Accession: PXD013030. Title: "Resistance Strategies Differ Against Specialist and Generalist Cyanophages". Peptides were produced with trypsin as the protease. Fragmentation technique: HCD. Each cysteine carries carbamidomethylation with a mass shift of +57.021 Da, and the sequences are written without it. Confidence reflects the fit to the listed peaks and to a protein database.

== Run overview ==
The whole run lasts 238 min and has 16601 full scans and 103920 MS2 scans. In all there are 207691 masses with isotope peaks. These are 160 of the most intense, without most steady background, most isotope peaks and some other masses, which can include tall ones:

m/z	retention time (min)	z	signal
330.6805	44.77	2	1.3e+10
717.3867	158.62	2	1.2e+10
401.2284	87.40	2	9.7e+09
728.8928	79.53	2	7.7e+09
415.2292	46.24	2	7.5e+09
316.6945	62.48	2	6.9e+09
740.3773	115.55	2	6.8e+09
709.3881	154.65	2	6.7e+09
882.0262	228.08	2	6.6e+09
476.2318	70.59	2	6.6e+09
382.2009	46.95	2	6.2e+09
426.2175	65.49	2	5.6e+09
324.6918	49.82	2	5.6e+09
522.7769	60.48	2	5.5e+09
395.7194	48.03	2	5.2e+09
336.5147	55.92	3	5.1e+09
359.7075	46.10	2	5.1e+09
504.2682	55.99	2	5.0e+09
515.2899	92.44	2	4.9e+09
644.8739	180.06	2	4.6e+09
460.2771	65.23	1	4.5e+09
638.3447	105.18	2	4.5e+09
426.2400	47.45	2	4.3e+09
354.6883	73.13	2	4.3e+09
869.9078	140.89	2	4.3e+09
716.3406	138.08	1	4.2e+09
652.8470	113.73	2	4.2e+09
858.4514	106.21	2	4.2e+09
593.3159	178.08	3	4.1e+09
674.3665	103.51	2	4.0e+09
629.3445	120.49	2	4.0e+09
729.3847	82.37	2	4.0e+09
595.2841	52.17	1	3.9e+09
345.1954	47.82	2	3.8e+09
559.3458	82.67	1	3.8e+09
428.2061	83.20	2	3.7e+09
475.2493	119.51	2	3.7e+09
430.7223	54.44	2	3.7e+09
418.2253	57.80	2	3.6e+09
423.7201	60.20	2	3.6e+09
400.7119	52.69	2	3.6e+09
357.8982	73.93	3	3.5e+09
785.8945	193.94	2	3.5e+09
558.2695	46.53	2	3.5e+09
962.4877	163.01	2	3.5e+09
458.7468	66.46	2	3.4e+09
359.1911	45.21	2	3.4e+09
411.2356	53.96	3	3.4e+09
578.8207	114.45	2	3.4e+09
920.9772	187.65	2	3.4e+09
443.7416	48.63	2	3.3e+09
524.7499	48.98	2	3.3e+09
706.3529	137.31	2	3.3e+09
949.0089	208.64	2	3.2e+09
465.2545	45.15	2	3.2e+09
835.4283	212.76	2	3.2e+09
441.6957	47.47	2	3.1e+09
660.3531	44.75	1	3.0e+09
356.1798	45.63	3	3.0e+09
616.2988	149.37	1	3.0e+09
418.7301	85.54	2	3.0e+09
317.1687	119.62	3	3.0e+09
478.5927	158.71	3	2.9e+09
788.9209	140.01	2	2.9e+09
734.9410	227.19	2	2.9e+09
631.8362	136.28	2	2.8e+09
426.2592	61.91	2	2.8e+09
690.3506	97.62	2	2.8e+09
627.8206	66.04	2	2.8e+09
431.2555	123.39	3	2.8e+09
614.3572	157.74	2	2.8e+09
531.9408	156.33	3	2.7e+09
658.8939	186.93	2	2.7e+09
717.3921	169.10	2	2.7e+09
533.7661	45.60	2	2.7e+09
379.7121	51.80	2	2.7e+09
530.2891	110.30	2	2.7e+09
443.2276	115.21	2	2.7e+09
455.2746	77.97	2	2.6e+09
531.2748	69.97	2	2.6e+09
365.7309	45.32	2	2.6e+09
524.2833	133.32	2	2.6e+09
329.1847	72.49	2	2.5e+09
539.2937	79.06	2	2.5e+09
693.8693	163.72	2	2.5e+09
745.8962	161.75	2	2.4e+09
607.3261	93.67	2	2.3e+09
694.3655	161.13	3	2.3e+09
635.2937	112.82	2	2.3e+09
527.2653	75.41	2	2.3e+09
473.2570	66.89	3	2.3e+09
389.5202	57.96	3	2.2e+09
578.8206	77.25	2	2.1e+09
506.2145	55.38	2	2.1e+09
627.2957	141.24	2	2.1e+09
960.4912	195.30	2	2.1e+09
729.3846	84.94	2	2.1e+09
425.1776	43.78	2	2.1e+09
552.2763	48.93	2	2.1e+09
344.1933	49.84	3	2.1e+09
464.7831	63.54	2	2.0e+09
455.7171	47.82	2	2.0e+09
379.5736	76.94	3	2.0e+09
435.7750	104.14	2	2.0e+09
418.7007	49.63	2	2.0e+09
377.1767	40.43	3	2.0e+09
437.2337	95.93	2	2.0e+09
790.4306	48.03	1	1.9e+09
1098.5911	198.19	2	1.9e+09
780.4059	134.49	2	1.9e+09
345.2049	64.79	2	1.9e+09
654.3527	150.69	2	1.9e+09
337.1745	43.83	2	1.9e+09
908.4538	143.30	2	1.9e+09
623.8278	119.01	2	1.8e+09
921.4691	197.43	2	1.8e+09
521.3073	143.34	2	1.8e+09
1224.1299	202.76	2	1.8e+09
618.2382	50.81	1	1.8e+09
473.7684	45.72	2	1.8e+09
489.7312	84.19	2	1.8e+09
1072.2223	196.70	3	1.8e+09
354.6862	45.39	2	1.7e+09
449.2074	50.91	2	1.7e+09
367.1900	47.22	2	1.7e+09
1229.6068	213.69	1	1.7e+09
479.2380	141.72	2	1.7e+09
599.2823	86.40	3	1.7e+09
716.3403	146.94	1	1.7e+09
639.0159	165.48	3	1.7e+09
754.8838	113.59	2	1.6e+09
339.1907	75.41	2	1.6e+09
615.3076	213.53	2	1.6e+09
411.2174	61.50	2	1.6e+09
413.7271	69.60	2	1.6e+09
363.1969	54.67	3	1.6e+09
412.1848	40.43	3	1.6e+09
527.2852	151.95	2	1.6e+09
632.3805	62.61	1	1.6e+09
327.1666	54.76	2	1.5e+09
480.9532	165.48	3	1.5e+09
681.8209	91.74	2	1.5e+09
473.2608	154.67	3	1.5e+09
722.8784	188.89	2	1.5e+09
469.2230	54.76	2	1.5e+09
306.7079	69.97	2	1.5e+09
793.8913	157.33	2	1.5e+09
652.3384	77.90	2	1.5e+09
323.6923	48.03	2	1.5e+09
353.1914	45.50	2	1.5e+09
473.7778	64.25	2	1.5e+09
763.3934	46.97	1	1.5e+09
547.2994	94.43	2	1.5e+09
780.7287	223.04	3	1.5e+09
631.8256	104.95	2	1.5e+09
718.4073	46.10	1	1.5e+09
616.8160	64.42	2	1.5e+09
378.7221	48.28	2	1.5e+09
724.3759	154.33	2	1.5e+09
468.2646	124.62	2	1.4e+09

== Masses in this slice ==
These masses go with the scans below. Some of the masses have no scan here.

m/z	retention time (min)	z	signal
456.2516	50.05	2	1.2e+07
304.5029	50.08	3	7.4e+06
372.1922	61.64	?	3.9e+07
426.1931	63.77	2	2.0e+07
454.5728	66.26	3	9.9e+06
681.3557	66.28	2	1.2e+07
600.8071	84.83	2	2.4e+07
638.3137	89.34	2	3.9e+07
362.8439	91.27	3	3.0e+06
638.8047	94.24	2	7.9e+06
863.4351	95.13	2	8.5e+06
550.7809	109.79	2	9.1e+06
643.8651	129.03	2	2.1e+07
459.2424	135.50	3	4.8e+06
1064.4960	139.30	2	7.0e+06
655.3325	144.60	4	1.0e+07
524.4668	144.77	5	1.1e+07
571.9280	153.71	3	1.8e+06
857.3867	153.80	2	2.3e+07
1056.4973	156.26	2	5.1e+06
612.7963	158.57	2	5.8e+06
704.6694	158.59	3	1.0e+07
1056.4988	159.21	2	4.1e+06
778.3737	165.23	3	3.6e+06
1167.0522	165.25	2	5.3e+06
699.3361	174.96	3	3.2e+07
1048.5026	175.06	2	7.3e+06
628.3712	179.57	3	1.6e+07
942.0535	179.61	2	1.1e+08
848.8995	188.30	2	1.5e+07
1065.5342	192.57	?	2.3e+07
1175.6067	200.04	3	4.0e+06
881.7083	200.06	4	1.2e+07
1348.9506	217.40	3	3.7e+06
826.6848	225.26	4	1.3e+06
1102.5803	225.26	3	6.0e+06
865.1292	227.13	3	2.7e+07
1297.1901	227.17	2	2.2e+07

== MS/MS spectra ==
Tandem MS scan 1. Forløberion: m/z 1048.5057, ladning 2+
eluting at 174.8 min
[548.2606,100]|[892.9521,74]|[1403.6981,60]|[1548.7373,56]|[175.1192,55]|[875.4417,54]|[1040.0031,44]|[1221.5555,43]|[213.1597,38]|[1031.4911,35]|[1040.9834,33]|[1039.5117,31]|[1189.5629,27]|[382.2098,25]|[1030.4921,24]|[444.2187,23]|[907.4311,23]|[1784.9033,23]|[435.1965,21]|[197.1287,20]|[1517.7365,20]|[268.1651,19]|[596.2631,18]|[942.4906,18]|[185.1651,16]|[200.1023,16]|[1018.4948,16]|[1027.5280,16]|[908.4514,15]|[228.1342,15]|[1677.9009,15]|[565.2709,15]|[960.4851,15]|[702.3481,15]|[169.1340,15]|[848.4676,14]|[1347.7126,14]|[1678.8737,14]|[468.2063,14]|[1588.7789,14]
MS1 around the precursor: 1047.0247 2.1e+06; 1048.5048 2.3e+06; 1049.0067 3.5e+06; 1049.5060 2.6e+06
Potential peptides:
#1 YRDMLVEAGADVLDNQMR: 0.90
Ion assignments: y1 +R = 175.12 | y4 +NQM = 548.26 | y7 +VLD = 875.44 | y11 = 1189.56 | b3 +YRD = 435.20 | b7 = 907.43 | b11 = 1221.56 | b14 +VLD = 1548.74 | int. AGA = 200.10
Further peaks fit a co-eluting peptide: IVVPVANPSNEQGLITMASR, charge 2, m/z 1048.57; its peaks: b2 = 213.16 | y8 = 848.47 | y13 = 1403.70 | y14 = 1517.74 | y15 = 1588.78 | y17 = 1784.90

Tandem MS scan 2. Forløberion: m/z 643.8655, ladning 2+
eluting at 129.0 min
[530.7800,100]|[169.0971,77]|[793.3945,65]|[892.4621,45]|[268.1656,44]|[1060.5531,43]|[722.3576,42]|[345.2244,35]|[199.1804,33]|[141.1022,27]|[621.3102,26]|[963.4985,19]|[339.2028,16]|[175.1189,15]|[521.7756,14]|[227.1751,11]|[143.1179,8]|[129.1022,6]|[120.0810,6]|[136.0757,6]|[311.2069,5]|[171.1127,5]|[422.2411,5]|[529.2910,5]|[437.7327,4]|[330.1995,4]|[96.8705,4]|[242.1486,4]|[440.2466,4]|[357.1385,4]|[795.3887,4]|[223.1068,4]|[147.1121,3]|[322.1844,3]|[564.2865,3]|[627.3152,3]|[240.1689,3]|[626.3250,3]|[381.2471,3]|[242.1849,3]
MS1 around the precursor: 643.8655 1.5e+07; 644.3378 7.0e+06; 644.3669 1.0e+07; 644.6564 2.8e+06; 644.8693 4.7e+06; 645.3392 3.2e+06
Potential peptides:
#1 LIPAVATGNQFR: 0.99
Ion assignments: y1 +R = 175.12 | y2 +F = 322.18 | y4 +NQ = 564.29 | y5 +G = 621.31 | y6 +T = 722.36 | y7 +A = 793.39 | y8 +V = 892.46 | y9 +A = 963.50 | y10 +P = 1060.55 | y10++ = 530.78 | b2 +LI = 227.18 | y8-H2O++ = 437.73 | y10-H2O++ = 521.78 | a2 = 199.18 | int. PA-CO = 141.10 | int. AV-CO = 143.12 | int. PA = 169.10 | int. AV = 171.11 | int. AVA = 242.15 | int. PAV = 268.17 | int. PAVA = 339.20 | int. IPAV = 381.25 | int. PAVAT = 440.25 | imm F = 120.08

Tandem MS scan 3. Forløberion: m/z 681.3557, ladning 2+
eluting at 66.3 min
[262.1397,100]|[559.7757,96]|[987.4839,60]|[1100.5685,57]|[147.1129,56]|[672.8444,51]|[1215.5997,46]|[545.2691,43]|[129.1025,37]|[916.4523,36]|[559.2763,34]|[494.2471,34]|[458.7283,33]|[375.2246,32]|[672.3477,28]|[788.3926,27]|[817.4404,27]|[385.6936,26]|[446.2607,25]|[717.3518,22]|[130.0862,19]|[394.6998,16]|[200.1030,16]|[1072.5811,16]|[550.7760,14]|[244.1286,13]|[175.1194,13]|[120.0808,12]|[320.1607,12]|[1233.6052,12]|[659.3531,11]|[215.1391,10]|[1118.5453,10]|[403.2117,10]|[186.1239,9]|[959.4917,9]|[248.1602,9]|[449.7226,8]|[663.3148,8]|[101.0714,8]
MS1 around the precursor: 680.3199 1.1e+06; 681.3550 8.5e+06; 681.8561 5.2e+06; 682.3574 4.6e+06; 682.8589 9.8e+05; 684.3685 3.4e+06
Potential peptides:
#1 RSVSDATAQAIDK: 0.99
Ion assignments: y1 +K = 147.11 | y2 +D = 262.14 | y3 +I = 375.22 | y4 +A = 446.26 | y8 = 817.44 | b5 = 545.27 | b7 +AT = 717.35 | b8 +A = 788.39 | b8++ = 394.70 | b9 +Q = 916.45 | b9++ = 458.73 | b10 +A = 987.48 | b10++ = 494.25 | b11 +I = 1100.57 | b12 +D = 1215.60 | y1-H2O = 129.10 | y1-NH3 = 130.09 | y2-H2O = 244.13 | b8-H2O++ = 385.69 | b9-H2O++ = 449.72 | a10 = 959.49 | a11 = 1072.58 | precursor-H2O++ = 672.35 | precursor-NH3++ = 672.84 | int. AQ = 200.10 | imm Q = 101.07

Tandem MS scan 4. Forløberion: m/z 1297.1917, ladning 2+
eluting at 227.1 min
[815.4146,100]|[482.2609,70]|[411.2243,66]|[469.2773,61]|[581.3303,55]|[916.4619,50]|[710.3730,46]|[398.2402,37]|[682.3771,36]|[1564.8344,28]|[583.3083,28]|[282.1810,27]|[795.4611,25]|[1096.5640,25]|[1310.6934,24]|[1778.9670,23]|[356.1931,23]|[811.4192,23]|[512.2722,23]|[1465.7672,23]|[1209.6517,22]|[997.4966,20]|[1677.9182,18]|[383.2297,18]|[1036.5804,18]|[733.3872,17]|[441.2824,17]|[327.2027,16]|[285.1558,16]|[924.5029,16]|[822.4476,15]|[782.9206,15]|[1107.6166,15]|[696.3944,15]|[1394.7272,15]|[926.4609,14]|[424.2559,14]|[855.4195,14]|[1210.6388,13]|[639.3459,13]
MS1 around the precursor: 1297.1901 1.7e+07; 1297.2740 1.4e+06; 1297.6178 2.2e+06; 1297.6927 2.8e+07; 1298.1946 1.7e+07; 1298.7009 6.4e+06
Potential peptides:
#1 AALAAAPAGQTLATDAAVLTPALEAVES: 0.90
Ion assignments: y8 = 815.41 | y9 +T = 916.46 | b4 = 327.20 | b5 +A = 398.24 | b6 +A = 469.28 | b10 = 822.45 | b12 +TL = 1036.58 | b13 +A = 1107.62 | b16 +TDA = 1394.73 | b17 +A = 1465.77 | b18 +V = 1564.83 | b19 +L = 1677.92 | b20 +T = 1778.97 | a6 = 441.28 | int. PAL = 282.18 | int. LTPA = 383.23 | int. PALE = 411.22 | int. PALEA = 482.26 | int. PALEAV = 581.33

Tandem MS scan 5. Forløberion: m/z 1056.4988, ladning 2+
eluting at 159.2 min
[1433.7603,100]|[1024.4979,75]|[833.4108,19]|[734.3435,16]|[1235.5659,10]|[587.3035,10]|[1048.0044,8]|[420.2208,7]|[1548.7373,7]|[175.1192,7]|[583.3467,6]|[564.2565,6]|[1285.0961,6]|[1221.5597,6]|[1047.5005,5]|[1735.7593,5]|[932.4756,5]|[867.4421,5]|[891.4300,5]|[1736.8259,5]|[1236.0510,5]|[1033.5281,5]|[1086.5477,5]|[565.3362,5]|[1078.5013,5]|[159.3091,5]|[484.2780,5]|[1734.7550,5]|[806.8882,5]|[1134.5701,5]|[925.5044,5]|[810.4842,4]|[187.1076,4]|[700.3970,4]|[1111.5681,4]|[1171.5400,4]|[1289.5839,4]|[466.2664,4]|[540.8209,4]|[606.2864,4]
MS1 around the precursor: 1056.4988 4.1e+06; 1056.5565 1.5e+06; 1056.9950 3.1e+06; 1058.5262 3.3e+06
Relative to scan 1, the neutral mass is about 15.99 Da heavier. Recurring here: scan 1's b11, b14 and y1. Moved by the same mass: scan 1's y4 to 564.26, y7 to 891.43.
Potential peptides:
#1 YRDMLVEAGADVLDNQM(ox)R: 0.60
#2 something else: 0.40
Ion assignments: y1 +R = 175.12 | y4 +NQM(ox) = 564.26 | y7 +VLD = 891.43 | b11 = 1221.56 | b14 +VLD = 1548.74 | precursor-CH4SO++ = 1024.50 | precursor-H2O++ = 1047.50 | precursor-H2O++ 13C = 1048.00

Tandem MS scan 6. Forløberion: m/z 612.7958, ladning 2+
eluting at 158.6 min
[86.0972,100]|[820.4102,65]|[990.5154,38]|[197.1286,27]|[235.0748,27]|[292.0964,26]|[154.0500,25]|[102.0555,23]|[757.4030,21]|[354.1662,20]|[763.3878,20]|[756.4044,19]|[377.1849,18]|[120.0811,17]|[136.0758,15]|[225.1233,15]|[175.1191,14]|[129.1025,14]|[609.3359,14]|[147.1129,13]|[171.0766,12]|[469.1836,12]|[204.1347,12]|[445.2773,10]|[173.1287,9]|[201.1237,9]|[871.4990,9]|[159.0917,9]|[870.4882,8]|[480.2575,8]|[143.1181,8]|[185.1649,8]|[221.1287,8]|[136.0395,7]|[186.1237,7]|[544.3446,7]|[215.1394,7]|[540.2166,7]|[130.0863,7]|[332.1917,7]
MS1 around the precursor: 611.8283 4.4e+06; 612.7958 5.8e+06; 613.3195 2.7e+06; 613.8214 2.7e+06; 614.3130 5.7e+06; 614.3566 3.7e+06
Potential peptides:
#1 SM(ox)GIGPWSAFR: 0.99
Ion assignments: y1 +R = 175.12 | y4 +SAF = 480.26 | y6 +PW = 763.39 | y7 +G = 820.41 | y9 +GI = 990.52 | b2 +SM(ox) = 235.07 | b3 +G = 292.10 | b2-CH4SO = 171.08 | imm L/I = 86.10 | imm F = 120.08 | imm W = 159.09

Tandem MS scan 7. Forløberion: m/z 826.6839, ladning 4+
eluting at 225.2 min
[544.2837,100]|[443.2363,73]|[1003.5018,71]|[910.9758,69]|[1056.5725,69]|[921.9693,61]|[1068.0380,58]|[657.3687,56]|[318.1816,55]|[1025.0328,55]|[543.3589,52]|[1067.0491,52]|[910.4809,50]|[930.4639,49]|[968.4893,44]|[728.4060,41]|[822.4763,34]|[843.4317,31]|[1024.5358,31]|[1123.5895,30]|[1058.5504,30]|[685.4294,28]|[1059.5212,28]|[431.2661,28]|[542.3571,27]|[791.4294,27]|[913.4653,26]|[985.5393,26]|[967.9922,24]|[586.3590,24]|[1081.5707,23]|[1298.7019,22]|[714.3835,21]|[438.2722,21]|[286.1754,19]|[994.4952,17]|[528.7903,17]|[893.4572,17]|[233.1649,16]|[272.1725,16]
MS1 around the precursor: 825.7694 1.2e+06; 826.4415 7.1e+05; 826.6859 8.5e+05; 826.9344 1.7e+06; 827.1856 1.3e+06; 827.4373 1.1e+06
Potential peptides:
#1 LPGAVIGVDYALEYGTDRLEIQSDALTGNPR: 0.90
Ion assignments: y2 +PR = 272.17 | y4 +GN = 443.24 | y5 +T = 544.28 | y6 +L = 657.37 | y7 +A = 728.41 | y8 +D = 843.43 | y9 +S = 930.46 | y16++ = 893.46 | y17++ +G = 921.97 | y18++ +Y = 1003.50 | b5 = 438.27 | b9 = 822.48 | b10 +Y = 985.54 | b11 +A = 1056.57 | b13 +LE = 1298.70 | b20++ = 1067.05 | b21++ +I = 1123.59 | y17-NH3++ = 913.47 | y18-H2O++ = 994.50 | int. ALT = 286.18

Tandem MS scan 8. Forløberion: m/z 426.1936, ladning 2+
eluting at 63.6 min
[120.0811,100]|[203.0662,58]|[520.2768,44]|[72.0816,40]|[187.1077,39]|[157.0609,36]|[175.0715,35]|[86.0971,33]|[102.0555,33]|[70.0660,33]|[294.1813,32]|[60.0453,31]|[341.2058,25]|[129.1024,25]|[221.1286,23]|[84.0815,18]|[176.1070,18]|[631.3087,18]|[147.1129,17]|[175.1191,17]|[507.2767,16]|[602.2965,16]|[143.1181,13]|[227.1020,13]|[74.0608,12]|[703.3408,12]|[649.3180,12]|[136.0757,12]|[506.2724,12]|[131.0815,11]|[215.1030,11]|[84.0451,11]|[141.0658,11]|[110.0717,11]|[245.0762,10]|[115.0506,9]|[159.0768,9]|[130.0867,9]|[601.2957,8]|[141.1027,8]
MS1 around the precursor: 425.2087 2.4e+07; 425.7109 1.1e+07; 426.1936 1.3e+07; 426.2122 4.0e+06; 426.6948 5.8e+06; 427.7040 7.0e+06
Potential peptides:
#1 SDEPEFK: 0.99
Ion assignments: y1 +K = 147.11 | y2 +F = 294.18 | y4 +PE = 520.28 | y5 +E = 649.32 | b2 +SD = 203.07 | y1-H2O = 129.10 | y1-NH3 = 130.09 | y5-H2O = 631.31 | a1 = 60.05 | a2 = 175.07 | int. EP = 227.10 | int. DE = 245.08 | imm P = 70.07 | imm E-H2O = 84.05 | imm K-NH3 = 84.08 | imm E = 102.06 | imm F = 120.08

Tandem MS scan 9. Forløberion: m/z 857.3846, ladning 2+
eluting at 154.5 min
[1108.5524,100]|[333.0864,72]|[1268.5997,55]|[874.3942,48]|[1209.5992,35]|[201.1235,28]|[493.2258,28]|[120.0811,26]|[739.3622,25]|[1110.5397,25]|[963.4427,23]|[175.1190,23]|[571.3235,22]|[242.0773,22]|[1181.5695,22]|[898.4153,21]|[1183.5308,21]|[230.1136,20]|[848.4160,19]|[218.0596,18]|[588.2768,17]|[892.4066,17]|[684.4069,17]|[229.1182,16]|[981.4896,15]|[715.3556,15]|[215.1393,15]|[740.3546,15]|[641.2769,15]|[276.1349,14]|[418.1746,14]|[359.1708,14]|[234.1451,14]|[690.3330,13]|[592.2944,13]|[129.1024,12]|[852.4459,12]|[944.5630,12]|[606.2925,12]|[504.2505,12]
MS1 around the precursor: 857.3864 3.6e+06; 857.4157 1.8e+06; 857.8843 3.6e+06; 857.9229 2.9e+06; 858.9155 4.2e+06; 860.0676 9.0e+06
Potential peptides:
#1 GCDISAEEIFVSDGSK: 0.99
Ion assignments: y2 +SK = 234.15 | y5 +SDG = 493.23 | y6 +V = 592.29 | y7 +F = 739.36 | y8 +I = 852.45 | y9 +E = 981.49 | y10 +E = 1110.54 | y11 +A = 1181.57 | y12 +S = 1268.60 | b2 +GC = 218.06 | b3 +D = 333.09 | y1-H2O = 129.10 | imm F = 120.08

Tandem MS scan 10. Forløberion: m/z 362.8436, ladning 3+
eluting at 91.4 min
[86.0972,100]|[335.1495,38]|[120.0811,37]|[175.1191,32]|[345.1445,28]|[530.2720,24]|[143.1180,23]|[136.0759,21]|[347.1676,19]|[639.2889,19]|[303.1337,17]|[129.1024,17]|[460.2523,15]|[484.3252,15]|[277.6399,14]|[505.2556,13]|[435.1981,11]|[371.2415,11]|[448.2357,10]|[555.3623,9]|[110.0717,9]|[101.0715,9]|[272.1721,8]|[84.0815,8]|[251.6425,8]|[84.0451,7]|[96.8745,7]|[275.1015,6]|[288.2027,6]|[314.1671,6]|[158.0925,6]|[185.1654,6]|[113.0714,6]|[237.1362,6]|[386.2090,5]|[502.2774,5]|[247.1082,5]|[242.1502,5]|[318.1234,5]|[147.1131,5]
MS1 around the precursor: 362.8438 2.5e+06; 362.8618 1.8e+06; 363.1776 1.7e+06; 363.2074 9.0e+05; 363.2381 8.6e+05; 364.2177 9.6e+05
Potential peptides:
#1 YRDFGLCR: 0.99
Ion assignments: y1 +R = 175.12 | y2 +C = 335.15 | y3 +L = 448.24 | y4 +G = 505.26 | b3 +YRD = 435.20 | b5 +FG = 639.29 | y1-NH3 = 158.09 | y2-NH3 = 318.12 | imm L/I = 86.10 | imm F = 120.08 | imm Y = 136.08

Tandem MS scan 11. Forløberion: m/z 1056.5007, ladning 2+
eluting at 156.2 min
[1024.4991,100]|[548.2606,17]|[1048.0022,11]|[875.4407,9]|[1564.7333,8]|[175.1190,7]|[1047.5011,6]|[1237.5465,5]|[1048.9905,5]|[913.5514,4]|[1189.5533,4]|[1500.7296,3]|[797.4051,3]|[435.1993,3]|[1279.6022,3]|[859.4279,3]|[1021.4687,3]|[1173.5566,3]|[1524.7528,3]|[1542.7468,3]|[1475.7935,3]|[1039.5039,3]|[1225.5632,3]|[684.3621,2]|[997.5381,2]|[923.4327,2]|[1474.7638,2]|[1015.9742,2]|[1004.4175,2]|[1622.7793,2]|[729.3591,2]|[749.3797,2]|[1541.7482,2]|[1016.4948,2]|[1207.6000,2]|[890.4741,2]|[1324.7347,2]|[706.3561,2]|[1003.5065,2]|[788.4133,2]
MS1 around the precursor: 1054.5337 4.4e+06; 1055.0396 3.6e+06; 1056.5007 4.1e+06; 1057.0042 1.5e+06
Relative to scan 1, this peptide measures about 15.99 Da heavier. Shared peaks include scan 1's b3, y1, y4, y7 and y11. Moved by the same mass: that scan's b7 to 923.43, b11 to 1237.55, b14 to 1564.73.
Potential peptides:
#1 YRDM(ox)LVEAGADVLDNQMR: 0.90
Ion assignments: y1 +R = 175.12 | y4 +NQM = 548.26 | y7 +VLD = 875.44 | y11 = 1189.55 | b3 +YRD = 435.20 | b7 = 923.43 | b11 = 1237.55 | b14 +VLD = 1564.73 | b7-CH4SO = 859.43 | b11-CH4SO = 1173.56 | b14-CH4SO = 1500.73 | precursor-CH4SO++ = 1024.50 | precursor-H2O++ = 1047.50 | precursor-H2O++ 13C = 1048.00

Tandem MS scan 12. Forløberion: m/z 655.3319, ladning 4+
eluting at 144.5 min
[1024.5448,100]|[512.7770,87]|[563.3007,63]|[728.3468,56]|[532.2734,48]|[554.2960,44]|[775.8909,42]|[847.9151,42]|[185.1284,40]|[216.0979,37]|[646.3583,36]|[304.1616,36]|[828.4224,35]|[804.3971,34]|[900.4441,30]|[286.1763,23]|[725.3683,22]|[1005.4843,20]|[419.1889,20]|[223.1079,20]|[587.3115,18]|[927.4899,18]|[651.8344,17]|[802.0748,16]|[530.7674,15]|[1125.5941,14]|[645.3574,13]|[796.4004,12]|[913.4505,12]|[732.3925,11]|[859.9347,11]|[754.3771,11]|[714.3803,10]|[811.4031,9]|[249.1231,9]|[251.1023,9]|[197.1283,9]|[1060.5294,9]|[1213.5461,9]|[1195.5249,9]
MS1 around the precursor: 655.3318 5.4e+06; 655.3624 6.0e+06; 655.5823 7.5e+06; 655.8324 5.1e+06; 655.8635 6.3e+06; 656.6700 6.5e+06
Potential peptides:
#1 SQVEKVDNPATFELFGKPGHFDR: 0.90
Ion assignments: y6 = 728.35 | y9 +FGK = 1060.53 | y9++ = 530.77 | y10++ +L = 587.31 | y11++ +E = 651.83 | y12++ +F = 725.37 | y13++ +T = 775.89 | y14++ +A = 811.40 | y15++ +P = 859.93 | b2 +SQ = 216.10 | b8 = 900.44 | b5-H2O = 554.30

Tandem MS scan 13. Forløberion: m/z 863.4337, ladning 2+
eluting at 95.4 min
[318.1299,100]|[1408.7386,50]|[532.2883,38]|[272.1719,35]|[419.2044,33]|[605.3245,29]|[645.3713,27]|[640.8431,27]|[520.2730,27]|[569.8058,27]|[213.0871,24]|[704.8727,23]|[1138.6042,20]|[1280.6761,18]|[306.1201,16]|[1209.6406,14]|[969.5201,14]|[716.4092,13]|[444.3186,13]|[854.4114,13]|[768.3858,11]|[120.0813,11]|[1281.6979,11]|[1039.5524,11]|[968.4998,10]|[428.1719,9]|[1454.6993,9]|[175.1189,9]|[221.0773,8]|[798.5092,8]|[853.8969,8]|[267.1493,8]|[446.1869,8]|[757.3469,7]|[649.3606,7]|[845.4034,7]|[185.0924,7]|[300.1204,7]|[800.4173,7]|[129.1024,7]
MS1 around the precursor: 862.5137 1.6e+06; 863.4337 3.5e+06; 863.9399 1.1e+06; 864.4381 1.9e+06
Potential peptides:
#1 KQTCHISIAVAAQPDS: 0.99
Ion assignments: y2 +DS = 221.08 | y3 +P = 318.13 | y4 +Q = 446.19 | b6 = 768.39 | b8 +SI = 968.50 | b9++ +A = 520.27 | b10 +V = 1138.60 | b10++ = 569.81 | b11 +A = 1209.64 | b11++ = 605.32 | b12 +A = 1280.68 | b12++ = 640.84 | b13 +Q = 1408.74 | b13++ = 704.87 | y3-H2O = 300.12 | int. PD-CO = 185.09 | int. PD = 213.09

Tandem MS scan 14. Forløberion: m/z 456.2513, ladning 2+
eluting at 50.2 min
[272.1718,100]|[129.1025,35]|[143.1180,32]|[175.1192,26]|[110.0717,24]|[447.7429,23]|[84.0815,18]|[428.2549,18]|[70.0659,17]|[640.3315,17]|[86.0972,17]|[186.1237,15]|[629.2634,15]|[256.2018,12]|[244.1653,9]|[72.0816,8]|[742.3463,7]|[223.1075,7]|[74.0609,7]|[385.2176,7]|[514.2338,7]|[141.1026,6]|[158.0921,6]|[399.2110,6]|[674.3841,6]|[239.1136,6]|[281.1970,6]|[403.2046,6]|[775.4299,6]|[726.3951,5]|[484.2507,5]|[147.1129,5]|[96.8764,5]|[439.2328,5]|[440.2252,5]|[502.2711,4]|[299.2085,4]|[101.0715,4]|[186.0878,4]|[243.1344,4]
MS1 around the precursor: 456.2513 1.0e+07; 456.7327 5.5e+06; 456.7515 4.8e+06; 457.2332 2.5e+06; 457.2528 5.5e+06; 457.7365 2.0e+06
Potential peptides:
#1 GKLEPDPR: 0.98
Ion assignments: y1 +R = 175.12 | y2 +P = 272.17 | y4 +PD = 484.25 | b2 +GK = 186.12 | b3 +L = 299.21 | b4 +E = 428.25 | b6 +PD = 640.33 | y1-NH3 = 158.09 | b3-H2O = 281.20 | precursor-NH3++ = 447.74 | int. LE = 243.13 | imm P = 70.07 | imm K-NH3 = 84.08 | imm L/I = 86.10

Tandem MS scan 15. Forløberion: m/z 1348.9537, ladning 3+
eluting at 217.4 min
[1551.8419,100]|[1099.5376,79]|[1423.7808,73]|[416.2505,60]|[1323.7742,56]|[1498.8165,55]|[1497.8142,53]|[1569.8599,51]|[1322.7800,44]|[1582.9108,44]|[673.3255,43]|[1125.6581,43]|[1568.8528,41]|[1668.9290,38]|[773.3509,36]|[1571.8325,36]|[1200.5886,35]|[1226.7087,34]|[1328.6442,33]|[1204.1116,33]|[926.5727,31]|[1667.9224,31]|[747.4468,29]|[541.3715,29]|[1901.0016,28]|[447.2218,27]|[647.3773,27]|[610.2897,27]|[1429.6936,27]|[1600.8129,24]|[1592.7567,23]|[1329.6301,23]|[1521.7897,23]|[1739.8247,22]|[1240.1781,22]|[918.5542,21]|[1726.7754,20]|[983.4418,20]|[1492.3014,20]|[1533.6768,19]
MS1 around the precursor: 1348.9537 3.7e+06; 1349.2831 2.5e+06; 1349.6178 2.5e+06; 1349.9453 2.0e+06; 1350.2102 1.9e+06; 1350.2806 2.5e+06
Potential peptides:
#1 N(deam)AFLYYPIQYEGQECSNNIFYTGATPNQQSEPATK: 0.80
#2 something else: 0.20
Ion assignments: y4 = 416.25 | y10 = 1099.54 | y11 +T = 1200.59 | y13 +GA = 1328.64 | y14 +T = 1429.69 | y15 +Y = 1592.76 | y16 +F = 1739.82 | b4 = 447.22 | b5 +Y = 610.29 | b6 +Y = 773.35

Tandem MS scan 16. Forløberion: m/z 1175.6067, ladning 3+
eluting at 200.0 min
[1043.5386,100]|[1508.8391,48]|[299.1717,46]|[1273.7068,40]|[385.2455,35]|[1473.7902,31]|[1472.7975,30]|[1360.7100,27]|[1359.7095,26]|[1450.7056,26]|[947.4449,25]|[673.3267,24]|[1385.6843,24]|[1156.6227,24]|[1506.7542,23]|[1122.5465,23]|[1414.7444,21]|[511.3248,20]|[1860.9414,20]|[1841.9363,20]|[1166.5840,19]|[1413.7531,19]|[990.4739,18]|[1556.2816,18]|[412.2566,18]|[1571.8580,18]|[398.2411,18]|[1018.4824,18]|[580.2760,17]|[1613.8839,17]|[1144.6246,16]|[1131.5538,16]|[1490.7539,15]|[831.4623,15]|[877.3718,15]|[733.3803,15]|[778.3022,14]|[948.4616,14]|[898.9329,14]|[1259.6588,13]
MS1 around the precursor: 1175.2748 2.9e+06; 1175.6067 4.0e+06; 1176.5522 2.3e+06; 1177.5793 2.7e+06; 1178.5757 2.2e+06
Potential peptides:
#1 INAIVIEGEQEAHDNYISLGSLIPDQKDELAK isolated at M+2: 0.90
Ion assignments: y7 = 831.46 | y9 +PD = 1043.54 | y10 +I = 1156.62 | y13 +GSL = 1413.75 | y15 +SL = 1613.88 | y25++ = 1385.68 | y27++ +IE = 1506.75 | y28++ +V = 1556.28 | b3 +INA = 299.17 | b4 +I = 412.26 | b5 +V = 511.32 | b16++ = 898.93 | y14-H2O = 1508.84 | b18-NH3++ = 990.47 | int. NAIV = 398.24 | y13 13C = 1414.74

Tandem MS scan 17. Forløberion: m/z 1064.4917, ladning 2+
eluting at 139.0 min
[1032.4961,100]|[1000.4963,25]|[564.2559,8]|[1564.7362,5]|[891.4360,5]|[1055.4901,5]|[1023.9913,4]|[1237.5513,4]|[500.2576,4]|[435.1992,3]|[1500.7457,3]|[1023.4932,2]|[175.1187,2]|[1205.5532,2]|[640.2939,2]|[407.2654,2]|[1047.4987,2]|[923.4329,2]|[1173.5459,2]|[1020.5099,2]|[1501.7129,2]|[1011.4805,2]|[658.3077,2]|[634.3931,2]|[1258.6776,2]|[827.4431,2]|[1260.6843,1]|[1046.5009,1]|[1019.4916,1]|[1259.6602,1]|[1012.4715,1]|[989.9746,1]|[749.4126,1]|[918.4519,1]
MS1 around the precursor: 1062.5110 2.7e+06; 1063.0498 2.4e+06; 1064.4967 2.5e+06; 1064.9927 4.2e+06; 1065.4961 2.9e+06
Against scan 11, the neutral mass is about 15.98 Da heavier. Recurring here: scan 11's b3, b7, b11, b14 and y1. Moved by the same mass: that scan's y4 to 564.26, y7 to 891.44, y11 to 1205.55.
Potential peptides:
#1 YRDM(ox)LVEAGADVLDNQM(ox)R: 0.90
Ion assignments: y1 +R = 175.12 | y4 +NQM(ox) = 564.26 | y7 +VLD = 891.44 | y11 = 1205.55 | b3 +YRD = 435.20 | b7 = 923.43 | b11 = 1237.55 | b14 +VLD = 1564.74 | y4-CH4SO = 500.26 | y7-CH4SO = 827.44 | precursor-CH4SO++ = 1032.50 | precursor-H2O++ = 1055.49

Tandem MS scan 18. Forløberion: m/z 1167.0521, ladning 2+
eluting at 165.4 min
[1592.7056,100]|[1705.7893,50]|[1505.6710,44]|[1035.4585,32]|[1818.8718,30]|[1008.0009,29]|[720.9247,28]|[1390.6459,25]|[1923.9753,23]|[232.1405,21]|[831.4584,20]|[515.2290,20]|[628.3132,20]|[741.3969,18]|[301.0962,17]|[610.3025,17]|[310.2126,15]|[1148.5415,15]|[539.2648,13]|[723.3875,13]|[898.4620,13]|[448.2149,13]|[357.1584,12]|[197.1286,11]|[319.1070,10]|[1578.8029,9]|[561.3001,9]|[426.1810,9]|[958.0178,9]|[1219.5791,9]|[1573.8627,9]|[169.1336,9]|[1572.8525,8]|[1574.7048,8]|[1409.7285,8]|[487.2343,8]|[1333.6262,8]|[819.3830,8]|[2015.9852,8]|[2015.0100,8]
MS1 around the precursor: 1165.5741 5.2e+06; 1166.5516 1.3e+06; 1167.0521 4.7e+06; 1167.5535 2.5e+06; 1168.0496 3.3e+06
Potential peptides:
#1 ASCPVLLSN(deam)GNAISEEELTDGR: 0.99
Ion assignments: y2 +GR = 232.14 | y4 +TD = 448.21 | y5 +L = 561.30 | y7 +EE = 819.38 | y9 +SE = 1035.46 | y10 +I = 1148.54 | y11 +A = 1219.58 | y12 +N = 1333.63 | y13 +G = 1390.65 | y14 +N(deam) = 1505.67 | y15 +S = 1592.71 | y16 +L = 1705.79 | y17 +L = 1818.87 | y19 +PV = 2015.01 | y19++ = 1008.00 | b3 +ASC = 319.11 | b5 +PV = 515.23 | b6 +L = 628.31 | b7 +L = 741.40 | y15-H2O = 1574.70 | b3-H2O = 301.10 | b7-H2O = 723.39 | a5 = 487.23 | int. PV-CO = 169.13 | int. PV = 197.13 | int. PVL = 310.21 | int. CPV = 357.16

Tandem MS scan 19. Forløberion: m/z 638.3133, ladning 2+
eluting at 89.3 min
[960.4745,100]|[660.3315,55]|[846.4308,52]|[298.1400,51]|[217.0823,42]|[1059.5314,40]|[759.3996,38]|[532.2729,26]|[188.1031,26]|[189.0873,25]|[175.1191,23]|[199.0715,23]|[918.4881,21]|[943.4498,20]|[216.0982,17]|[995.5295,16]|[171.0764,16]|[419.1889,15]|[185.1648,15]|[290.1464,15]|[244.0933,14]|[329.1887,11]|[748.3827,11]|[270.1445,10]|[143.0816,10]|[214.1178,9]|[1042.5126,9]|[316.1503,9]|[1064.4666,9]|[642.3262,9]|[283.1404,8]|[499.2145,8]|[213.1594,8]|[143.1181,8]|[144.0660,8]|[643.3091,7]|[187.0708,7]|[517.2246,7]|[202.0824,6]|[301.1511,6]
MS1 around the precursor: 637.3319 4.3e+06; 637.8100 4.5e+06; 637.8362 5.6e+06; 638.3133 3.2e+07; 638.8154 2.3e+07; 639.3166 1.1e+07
Potential peptides:
#1 DTVNSVQLEDR: 0.99
Ion assignments: y1 +R = 175.12 | y2 +D = 290.15 | y3 +E = 419.19 | y4 +L = 532.27 | y5 +Q = 660.33 | y6 +V = 759.40 | y7 +S = 846.43 | y8 +N = 960.47 | b2 +DT = 217.08 | b3 +V = 316.15 | b5 +NS = 517.22 | y5-H2O = 642.33 | y5-NH3 = 643.31 | y8-NH3 = 943.45 | y9-NH3 = 1042.51 | b2-H2O = 199.07 | b3-H2O = 298.14 | b5-H2O = 499.21 | a2 = 189.09 | int. NS = 202.08 | int. VN = 214.12 | int. VNS-H2O = 283.14 | int. VNS = 301.15

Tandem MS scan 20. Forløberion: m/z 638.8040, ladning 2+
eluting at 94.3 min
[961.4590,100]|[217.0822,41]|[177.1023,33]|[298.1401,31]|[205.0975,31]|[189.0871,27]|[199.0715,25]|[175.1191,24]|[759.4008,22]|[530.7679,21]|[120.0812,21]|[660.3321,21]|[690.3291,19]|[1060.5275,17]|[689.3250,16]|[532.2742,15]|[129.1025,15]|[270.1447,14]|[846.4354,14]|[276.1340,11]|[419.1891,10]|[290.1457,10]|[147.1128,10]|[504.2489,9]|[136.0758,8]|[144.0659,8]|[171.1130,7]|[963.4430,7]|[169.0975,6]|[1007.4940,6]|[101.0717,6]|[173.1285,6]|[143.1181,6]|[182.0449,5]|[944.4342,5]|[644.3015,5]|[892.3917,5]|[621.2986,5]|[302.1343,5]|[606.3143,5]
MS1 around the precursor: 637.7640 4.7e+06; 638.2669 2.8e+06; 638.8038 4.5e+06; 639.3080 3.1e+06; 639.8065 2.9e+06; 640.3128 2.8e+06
Relative to scan 19, the neutral mass is about 0.98 Da heavier. The peaks in common include that scan's b2, y1, y2, y3, y4, y5, y6 and y7. Moved by the same mass: that scan's y8 to 961.46.
Potential peptides:
#1 DTVN(deam)SVQLEDR: 0.99
Ion assignments: y1 +R = 175.12 | y2 +D = 290.15 | y3 +E = 419.19 | y4 +L = 532.27 | y5 +Q = 660.33 | y6 +V = 759.40 | y7 +S = 846.44 | y8 +N(deam) = 961.46 | y9 +V = 1060.53 | y9++ = 530.77 | b2 +DT = 217.08 | y8-NH3 = 944.43 | b2-H2O = 199.07 | b3-H2O = 298.14 | a2 = 189.09 | int. VN(deam)S = 302.13 | imm Q = 101.07

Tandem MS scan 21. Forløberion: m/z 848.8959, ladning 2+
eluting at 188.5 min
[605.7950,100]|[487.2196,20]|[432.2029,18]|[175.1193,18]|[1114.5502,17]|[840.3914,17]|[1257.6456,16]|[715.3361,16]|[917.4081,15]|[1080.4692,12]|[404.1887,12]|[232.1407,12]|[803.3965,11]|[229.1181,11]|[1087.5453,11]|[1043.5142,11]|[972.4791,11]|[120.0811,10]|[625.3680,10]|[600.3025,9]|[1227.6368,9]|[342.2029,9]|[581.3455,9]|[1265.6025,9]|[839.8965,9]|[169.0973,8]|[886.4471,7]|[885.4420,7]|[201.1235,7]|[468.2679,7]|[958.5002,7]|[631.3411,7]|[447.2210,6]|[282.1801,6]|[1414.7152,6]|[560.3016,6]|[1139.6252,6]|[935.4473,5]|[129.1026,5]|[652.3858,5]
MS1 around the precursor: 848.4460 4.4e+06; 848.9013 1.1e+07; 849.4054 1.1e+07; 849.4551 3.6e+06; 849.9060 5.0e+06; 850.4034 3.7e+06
Potential peptides:
#1 (pyro)-QIFDLYSCVRPCR: 0.80
#2 something else: 0.20
Ion assignments: y1 +R = 175.12 | y3 +PC = 432.20 | y9++ = 605.80 | b4 = 487.22 | b5 +L = 600.30 | b10 = 1265.60 | y7-NH3 = 917.41 | y8-NH3 = 1080.47 | precursor-H2O++ = 839.90 | precursor-NH3++ = 840.39 | int. DL-CO = 201.12 | int. DL = 229.12 | imm F = 120.08

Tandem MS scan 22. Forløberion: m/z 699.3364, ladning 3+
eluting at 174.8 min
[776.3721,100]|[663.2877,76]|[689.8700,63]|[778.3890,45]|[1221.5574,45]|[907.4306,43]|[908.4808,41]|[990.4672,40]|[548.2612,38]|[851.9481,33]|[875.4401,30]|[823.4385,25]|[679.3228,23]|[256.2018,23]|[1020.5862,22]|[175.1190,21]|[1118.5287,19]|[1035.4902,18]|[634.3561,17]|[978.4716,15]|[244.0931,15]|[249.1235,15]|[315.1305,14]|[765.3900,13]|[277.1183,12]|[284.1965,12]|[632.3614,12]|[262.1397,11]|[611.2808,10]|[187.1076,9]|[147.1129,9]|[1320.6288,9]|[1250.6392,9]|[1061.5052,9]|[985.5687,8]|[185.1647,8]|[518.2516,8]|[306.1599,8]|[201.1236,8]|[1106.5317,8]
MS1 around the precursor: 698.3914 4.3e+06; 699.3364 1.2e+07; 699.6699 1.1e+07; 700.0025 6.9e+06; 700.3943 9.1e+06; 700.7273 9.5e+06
Same neutral mass as scan 1, at another charge and at about the same time. The peaks in common include scan 1's b7, b11, y1, y4 and y7.
Potential peptides:
#1 YRDMLVEAGADVLDNQMR: 0.99
Ion assignments: y1 +R = 175.12 | y2 +M = 306.16 | y4 +NQ = 548.26 | y5 +D = 663.29 | y6 +L = 776.37 | y7 +V = 875.44 | y8 +D = 990.47 | y9 +A = 1061.51 | y10 +G = 1118.53 | b5 = 679.32 | b6 +V = 778.39 | b7 +E = 907.43 | b8 +A = 978.47 | b9 +G = 1035.49 | b9++ = 518.25 | b10 +A = 1106.53 | b11 +D = 1221.56 | b11++ = 611.28 | b12 +V = 1320.63 | int. GAD = 244.09 | int. AGAD = 315.13

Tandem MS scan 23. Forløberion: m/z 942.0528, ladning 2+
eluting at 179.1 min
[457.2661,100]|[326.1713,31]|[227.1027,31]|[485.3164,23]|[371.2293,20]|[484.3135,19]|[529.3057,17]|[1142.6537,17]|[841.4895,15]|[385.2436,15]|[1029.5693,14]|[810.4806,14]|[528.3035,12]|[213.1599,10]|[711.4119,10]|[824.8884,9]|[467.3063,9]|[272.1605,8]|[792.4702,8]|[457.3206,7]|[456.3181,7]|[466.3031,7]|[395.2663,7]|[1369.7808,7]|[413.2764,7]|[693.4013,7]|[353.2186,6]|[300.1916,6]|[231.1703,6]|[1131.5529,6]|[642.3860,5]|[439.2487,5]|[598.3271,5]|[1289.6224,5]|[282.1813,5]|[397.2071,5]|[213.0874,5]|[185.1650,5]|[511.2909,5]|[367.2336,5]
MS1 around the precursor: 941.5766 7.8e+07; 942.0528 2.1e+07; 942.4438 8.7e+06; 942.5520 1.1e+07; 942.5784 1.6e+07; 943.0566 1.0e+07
Potential peptides:
#1 VIVTTGGILSTPAASNLIR: 0.90
Ion assignments: y8 = 841.49 | y10 +ST = 1029.57 | y11 +L = 1142.65 | y14 +GGI = 1369.78 | b2 +VI = 213.16 | b4 +VT = 413.28 | b4-H2O = 395.27 | a2 = 185.17

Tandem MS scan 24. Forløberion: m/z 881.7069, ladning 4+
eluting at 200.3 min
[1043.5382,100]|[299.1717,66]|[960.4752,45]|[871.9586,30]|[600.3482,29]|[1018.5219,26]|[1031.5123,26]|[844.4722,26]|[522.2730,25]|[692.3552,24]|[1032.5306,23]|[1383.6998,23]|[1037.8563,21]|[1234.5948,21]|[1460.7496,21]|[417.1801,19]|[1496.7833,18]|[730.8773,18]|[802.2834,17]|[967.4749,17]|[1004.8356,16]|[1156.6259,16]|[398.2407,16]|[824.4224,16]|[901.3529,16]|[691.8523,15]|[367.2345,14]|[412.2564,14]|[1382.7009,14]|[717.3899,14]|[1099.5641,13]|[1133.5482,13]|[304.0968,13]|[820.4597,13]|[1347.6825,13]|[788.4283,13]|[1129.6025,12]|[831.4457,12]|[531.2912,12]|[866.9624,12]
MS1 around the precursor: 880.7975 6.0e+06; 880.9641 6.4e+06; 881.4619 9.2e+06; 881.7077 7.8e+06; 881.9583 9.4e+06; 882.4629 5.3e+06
Potential peptides:
#1 INAIVIEGEQEAHDNYISLGSLIPDQKDELAK isolated at M+1: 0.55
#2 something else: 0.45
Ion assignments: y9 = 1043.54 | y9++ = 522.27 | y10 +I = 1156.63 | y27+++ = 1004.84 | y28+++ +V = 1037.86 | b3 +INA = 299.17 | b4 +I = 412.26 | int. NAIV = 398.24

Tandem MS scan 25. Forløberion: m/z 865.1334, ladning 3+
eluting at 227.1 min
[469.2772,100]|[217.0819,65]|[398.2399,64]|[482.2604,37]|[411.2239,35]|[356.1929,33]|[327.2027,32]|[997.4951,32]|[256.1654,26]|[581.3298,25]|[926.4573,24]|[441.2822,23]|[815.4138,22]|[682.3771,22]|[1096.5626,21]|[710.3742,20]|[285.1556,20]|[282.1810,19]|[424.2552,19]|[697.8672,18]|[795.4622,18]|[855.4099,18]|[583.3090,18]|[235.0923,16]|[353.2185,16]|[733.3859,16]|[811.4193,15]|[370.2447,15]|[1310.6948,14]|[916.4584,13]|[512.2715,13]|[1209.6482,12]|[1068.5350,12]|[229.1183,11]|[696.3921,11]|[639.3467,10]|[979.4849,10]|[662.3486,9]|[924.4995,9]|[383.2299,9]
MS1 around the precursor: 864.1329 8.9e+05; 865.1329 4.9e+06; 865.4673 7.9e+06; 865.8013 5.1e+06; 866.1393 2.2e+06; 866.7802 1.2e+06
The same neutral mass as scan 4, in a different charge state and at about the same time. Shared peaks include scan 4's b4, b5, b6, y8 and y9.
Potential peptides:
#1 AALAAAPAGQTLATDAAVLTPALEAVES: 0.90
Ion assignments: y2 +ES = 235.09 | y8 = 815.41 | y9 +T = 916.46 | b3 +AAL = 256.17 | b4 +A = 327.20 | b5 +A = 398.24 | b6 +A = 469.28 | y2-H2O = 217.08 | a5 = 370.24 | a6 = 441.28 | int. PAL = 282.18 | int. LTPA = 383.23 | int. PALE = 411.22 | int. PALEA = 482.26 | int. PALEAV = 581.33

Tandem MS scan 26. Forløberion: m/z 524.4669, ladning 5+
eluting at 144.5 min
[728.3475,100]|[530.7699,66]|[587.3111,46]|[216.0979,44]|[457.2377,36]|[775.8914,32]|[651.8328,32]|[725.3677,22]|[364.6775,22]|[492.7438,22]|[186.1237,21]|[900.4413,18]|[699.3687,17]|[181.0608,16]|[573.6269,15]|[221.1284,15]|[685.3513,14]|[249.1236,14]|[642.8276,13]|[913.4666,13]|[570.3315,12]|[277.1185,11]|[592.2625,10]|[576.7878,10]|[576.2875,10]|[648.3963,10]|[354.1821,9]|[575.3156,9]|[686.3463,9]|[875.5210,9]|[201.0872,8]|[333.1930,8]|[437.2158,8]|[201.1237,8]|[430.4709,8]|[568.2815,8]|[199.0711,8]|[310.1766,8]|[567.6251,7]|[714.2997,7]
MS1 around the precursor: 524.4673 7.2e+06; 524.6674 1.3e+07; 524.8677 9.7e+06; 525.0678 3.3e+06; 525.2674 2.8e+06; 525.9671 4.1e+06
Same neutral mass as scan 12, at another charge and at about the same time. Recurring here: scan 12's b2, b8, y6, y9++, y10++, y11++, y12++ and y13++.
Potential peptides:
#1 SQVEKVDNPATFELFGKPGHFDR: 0.90
Ion assignments: y3 +FDR = 437.22 | y6 +PGH = 728.35 | y6++ = 364.68 | y8 +GK = 913.47 | y8++ = 457.24 | y9++ +F = 530.77 | y9+++ = 354.18 | y10++ +L = 587.31 | y11++ +E = 651.83 | y12++ +F = 725.37 | y13++ +T = 775.89 | y15+++ +PA = 573.63 | b2 +SQ = 216.10 | b8 = 900.44 | y11-H2O++ = 642.83 | b2-NH3 = 199.07 | b11-H2O++ = 576.29 | int. GK = 186.12 | int. TF-CO = 221.13 | int. TF = 249.12 | int. FE = 277.12 | int. FGK = 333.19 | b11-H2O++ 13C = 576.79

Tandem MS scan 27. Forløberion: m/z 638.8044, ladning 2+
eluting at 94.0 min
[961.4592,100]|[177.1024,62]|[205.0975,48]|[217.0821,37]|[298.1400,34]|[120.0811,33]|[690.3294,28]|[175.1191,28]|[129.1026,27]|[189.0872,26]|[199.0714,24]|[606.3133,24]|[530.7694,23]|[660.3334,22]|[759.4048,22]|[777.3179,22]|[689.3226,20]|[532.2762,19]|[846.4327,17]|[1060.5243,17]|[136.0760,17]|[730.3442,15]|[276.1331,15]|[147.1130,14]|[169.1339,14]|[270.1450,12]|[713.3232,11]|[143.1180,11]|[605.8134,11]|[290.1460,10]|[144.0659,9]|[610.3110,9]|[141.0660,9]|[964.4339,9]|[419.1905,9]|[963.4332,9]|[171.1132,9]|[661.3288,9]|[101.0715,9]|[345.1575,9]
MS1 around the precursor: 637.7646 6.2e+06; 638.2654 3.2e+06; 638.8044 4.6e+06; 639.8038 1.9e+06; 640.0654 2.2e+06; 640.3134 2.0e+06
Same precursor as scan 20 and at about the same time. Shared peaks include scan 20's y3, y4, y5, y6, y7, y8, y9 and y9++.
Potential peptides:
#1 DTVN(deam)SVQLEDR: 0.99
Ion assignments: y1 +R = 175.12 | y2 +D = 290.15 | y3 +E = 419.19 | y4 +L = 532.28 | y5 +Q = 660.33 | y6 +V = 759.40 | y7 +S = 846.43 | y8 +N(deam) = 961.46 | y9 +V = 1060.52 | y9++ = 530.77 | b2 +DT = 217.08 | b2-H2O = 199.07 | b3-H2O = 298.14 | a2 = 189.09 | imm Q = 101.07

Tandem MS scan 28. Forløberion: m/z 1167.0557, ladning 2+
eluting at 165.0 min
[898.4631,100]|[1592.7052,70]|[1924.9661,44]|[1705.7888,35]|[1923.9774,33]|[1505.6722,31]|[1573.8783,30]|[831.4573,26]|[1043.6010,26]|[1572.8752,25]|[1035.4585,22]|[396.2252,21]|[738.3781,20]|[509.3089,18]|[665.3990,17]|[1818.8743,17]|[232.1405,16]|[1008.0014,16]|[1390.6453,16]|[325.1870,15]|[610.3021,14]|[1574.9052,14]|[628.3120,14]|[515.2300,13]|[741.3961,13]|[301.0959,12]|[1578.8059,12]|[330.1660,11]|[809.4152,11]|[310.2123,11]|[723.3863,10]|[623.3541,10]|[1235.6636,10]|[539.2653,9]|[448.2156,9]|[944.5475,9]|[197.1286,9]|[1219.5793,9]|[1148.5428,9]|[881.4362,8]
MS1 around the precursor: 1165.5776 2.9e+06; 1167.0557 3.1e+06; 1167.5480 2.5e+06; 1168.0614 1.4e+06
Same precursor as scan 18 and at about the same time. Shared peaks include that scan's y10, y11, y13, y14, y15, y16, y17 and y19++.
Potential peptides:
#1 ASCPVLLSN(deam)GNAISEEELTDGR: 0.98
Ion assignments: y2 +GR = 232.14 | y4 +TD = 448.22 | y9 = 1035.46 | y10 +I = 1148.54 | y11 +A = 1219.58 | y13 +GN = 1390.65 | y14 +N(deam) = 1505.67 | y15 +S = 1592.71 | y16 +L = 1705.79 | y17 +L = 1818.87 | y19++ +PV = 1008.00 | b5 = 515.23 | b6 +L = 628.31 | b7 +L = 741.40 | b3-H2O = 301.10 | b7-H2O = 723.39 | int. PVL = 310.21 | int. ISE = 330.17

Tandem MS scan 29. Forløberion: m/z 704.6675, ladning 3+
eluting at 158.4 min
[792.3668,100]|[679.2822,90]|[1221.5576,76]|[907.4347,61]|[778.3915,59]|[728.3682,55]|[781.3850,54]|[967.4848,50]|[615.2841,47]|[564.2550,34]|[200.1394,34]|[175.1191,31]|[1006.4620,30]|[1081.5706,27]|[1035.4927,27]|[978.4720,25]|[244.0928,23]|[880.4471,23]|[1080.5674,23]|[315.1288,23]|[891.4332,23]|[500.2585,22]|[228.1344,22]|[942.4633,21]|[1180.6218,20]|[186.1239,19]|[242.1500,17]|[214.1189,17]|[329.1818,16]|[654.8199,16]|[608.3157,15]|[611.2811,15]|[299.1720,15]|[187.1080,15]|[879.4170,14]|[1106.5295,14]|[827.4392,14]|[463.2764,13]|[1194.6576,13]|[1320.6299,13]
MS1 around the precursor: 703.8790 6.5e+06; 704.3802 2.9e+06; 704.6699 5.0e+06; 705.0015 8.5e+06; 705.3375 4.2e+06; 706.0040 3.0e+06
Compared with scan 17, this peptide measures about 15.99 Da lighter. Recurring here: scan 17's y1, y4 and y7. Shifted by that mass: scan 17's b7 to 907.43, b11 to 1221.56.
Potential peptides:
#1 YRDMLVEAGADVLDNQM(ox)R: 0.99
Ion assignments: y1 +R = 175.12 | y4 +NQM(ox) = 564.26 | y5 +D = 679.28 | y6 +L = 792.37 | y7 +V = 891.43 | y8 +D = 1006.46 | b6 = 778.39 | b7 +E = 907.43 | b8 +A = 978.47 | b9 +G = 1035.49 | b10 +A = 1106.53 | b11 +D = 1221.56 | b11++ = 611.28 | b12 +V = 1320.63 | y4-CH4SO = 500.26 | y5-CH4SO = 615.28 | y6-CH4SO = 728.37 | y7-CH4SO = 827.44 | y8-CH4SO = 942.46 | int. GAD = 244.09 | int. AGAD = 315.13

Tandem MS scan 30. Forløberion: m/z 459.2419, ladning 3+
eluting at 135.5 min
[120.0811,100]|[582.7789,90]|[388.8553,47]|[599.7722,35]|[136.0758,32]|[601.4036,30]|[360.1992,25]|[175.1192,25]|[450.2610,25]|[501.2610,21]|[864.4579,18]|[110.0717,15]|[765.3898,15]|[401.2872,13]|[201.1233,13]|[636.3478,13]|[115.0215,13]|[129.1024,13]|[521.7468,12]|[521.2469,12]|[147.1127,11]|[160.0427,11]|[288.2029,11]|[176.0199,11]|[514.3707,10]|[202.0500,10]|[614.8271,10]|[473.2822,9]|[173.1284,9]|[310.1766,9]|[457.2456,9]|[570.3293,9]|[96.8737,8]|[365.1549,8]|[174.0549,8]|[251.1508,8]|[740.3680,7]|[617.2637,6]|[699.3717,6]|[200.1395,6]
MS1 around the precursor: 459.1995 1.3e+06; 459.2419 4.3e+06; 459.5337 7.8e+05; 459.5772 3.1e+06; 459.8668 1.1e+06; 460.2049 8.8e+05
Potential peptides:
#1 FNIHVEYINAR: 0.99
Ion assignments: y1 +R = 175.12 | y3 +NA = 360.20 | y4 +I = 473.28 | y5 +Y = 636.35 | y6 +E = 765.39 | y7 +V = 864.46 | y8++ +H = 501.26 | y10++ +NI = 614.83 | b6 = 740.37 | imm H = 110.07 | imm F = 120.08 | imm Y = 136.08

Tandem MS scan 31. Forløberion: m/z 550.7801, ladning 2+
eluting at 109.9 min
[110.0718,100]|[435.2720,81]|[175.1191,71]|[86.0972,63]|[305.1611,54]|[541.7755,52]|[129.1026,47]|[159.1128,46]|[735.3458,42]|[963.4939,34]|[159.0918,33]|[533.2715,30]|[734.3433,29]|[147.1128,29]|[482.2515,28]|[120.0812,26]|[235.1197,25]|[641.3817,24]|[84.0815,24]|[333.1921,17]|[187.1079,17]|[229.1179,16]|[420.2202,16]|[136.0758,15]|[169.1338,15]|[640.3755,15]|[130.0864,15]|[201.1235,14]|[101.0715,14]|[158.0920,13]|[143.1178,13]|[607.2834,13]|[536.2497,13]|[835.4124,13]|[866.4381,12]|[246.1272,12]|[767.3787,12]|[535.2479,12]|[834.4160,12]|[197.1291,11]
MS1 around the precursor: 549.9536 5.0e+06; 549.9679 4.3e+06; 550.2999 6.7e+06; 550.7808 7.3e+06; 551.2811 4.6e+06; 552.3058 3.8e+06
Potential peptides:
#1 HPVDFATWK: 0.99
Ion assignments: y1 +K = 147.11 | y2 +W = 333.19 | y6 = 767.38 | y7 +V = 866.44 | y8 +P = 963.49 | y8++ = 482.25 | b2 +HP = 235.12 | y1-H2O = 129.10 | y1-NH3 = 130.09 | precursor-H2O++ = 541.78 | imm K-NH3 = 84.08 | imm H = 110.07 | imm F = 120.08 | imm W = 159.09

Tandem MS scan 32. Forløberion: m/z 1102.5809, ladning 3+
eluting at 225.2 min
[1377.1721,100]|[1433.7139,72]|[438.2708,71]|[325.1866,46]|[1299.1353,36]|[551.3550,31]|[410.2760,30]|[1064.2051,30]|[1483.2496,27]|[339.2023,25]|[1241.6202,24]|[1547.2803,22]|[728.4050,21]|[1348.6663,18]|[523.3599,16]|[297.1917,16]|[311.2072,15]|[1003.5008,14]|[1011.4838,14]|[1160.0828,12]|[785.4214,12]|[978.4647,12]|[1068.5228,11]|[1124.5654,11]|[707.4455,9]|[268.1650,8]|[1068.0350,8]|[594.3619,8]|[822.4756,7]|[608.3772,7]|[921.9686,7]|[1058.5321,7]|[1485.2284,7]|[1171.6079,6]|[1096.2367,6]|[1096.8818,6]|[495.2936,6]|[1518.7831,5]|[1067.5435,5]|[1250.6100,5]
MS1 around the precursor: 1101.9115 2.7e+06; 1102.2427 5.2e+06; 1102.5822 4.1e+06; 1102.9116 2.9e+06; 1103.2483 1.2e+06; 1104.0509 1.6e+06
Potential peptides:
#1 LPGAVIGVDYALEYGTDRLEIQSDALTGNPR isolated at M+2: 0.90
Ion assignments: y7 = 728.41 | y10 +QSD = 1058.53 | y11 +I = 1171.61 | y14++ +RLE = 785.42 | y17++ +GTD = 921.97 | y18++ +Y = 1003.50 | y20++ +LE = 1124.57 | y21++ +A = 1160.08 | y22++ +Y = 1241.62 | y23++ +D = 1299.14 | y24++ +V = 1348.67 | y25++ +G = 1377.17 | y26++ +I = 1433.71 | y27++ +V = 1483.25 | y29++ +GA = 1547.28 | y30+++ +P = 1064.21 | b3 +LPG = 268.17 | b4 +A = 339.20 | b5 +V = 438.27 | b6 +I = 551.36 | b7 +G = 608.38 | b8 +V = 707.45 | b9 +D = 822.48 | b15 = 1518.78 | a4 = 311.21 | a5 = 410.28 | a6 = 523.36 | int. PGAV = 325.19 | int. PGAVIG = 495.29

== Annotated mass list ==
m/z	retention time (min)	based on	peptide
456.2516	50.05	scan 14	GKLEPDPR
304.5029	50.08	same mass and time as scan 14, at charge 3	GKLEPDPR
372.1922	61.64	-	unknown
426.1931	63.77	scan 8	SDEPEFK
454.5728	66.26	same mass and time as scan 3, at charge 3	RSVSDATAQAIDK
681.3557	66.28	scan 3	RSVSDATAQAIDK
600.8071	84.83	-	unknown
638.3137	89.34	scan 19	DTVNSVQLEDR
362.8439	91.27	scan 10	YRDFGLCR
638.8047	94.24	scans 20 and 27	DTVN(deam)SVQLEDR
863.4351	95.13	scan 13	KQTCHISIAVAAQPDS
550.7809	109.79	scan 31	HPVDFATWK
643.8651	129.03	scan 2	LIPAVATGNQFR
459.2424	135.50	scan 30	FNIHVEYINAR
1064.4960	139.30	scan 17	YRDM(ox)LVEAGADVLDNQM(ox)R
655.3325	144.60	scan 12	SQVEKVDNPATFELFGKPGHFDR
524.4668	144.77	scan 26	SQVEKVDNPATFELFGKPGHFDR
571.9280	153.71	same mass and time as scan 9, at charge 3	GCDISAEEIFVSDGSK
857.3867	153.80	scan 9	GCDISAEEIFVSDGSK
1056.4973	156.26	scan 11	YRDM(ox)LVEAGADVLDNQMR
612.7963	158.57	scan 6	SM(ox)GIGPWSAFR
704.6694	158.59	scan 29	YRDMLVEAGADVLDNQM(ox)R
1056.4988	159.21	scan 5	YRDMLVEAGADVLDNQM(ox)R (uncertain)
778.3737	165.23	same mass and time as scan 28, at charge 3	ASCPVLLSN(deam)GNAISEEELTDGR
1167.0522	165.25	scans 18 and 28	ASCPVLLSN(deam)GNAISEEELTDGR
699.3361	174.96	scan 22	YRDMLVEAGADVLDNQMR
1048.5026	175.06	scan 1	YRDMLVEAGADVLDNQMR
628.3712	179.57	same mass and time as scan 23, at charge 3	VIVTTGGILSTPAASNLIR
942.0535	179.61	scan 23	VIVTTGGILSTPAASNLIR
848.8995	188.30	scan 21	(pyro)-QIFDLYSCVRPCR (uncertain)
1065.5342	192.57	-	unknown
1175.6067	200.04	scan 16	INAIVIEGEQEAHDNYISLGSLIPDQKDELAK isolated at M+2
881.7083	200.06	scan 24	INAIVIEGEQEAHDNYISLGSLIPDQKDELAK isolated at M+1 (uncertain)
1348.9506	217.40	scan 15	N(deam)AFLYYPIQYEGQECSNNIFYTGATPNQQSEPATK (uncertain)
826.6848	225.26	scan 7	LPGAVIGVDYALEYGTDRLEIQSDALTGNPR
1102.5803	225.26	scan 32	LPGAVIGVDYALEYGTDRLEIQSDALTGNPR isolated at M+2
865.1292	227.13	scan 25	AALAAAPAGQTLATDAAVLTPALEAVES
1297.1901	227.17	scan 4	AALAAAPAGQTLATDAAVLTPALEAVES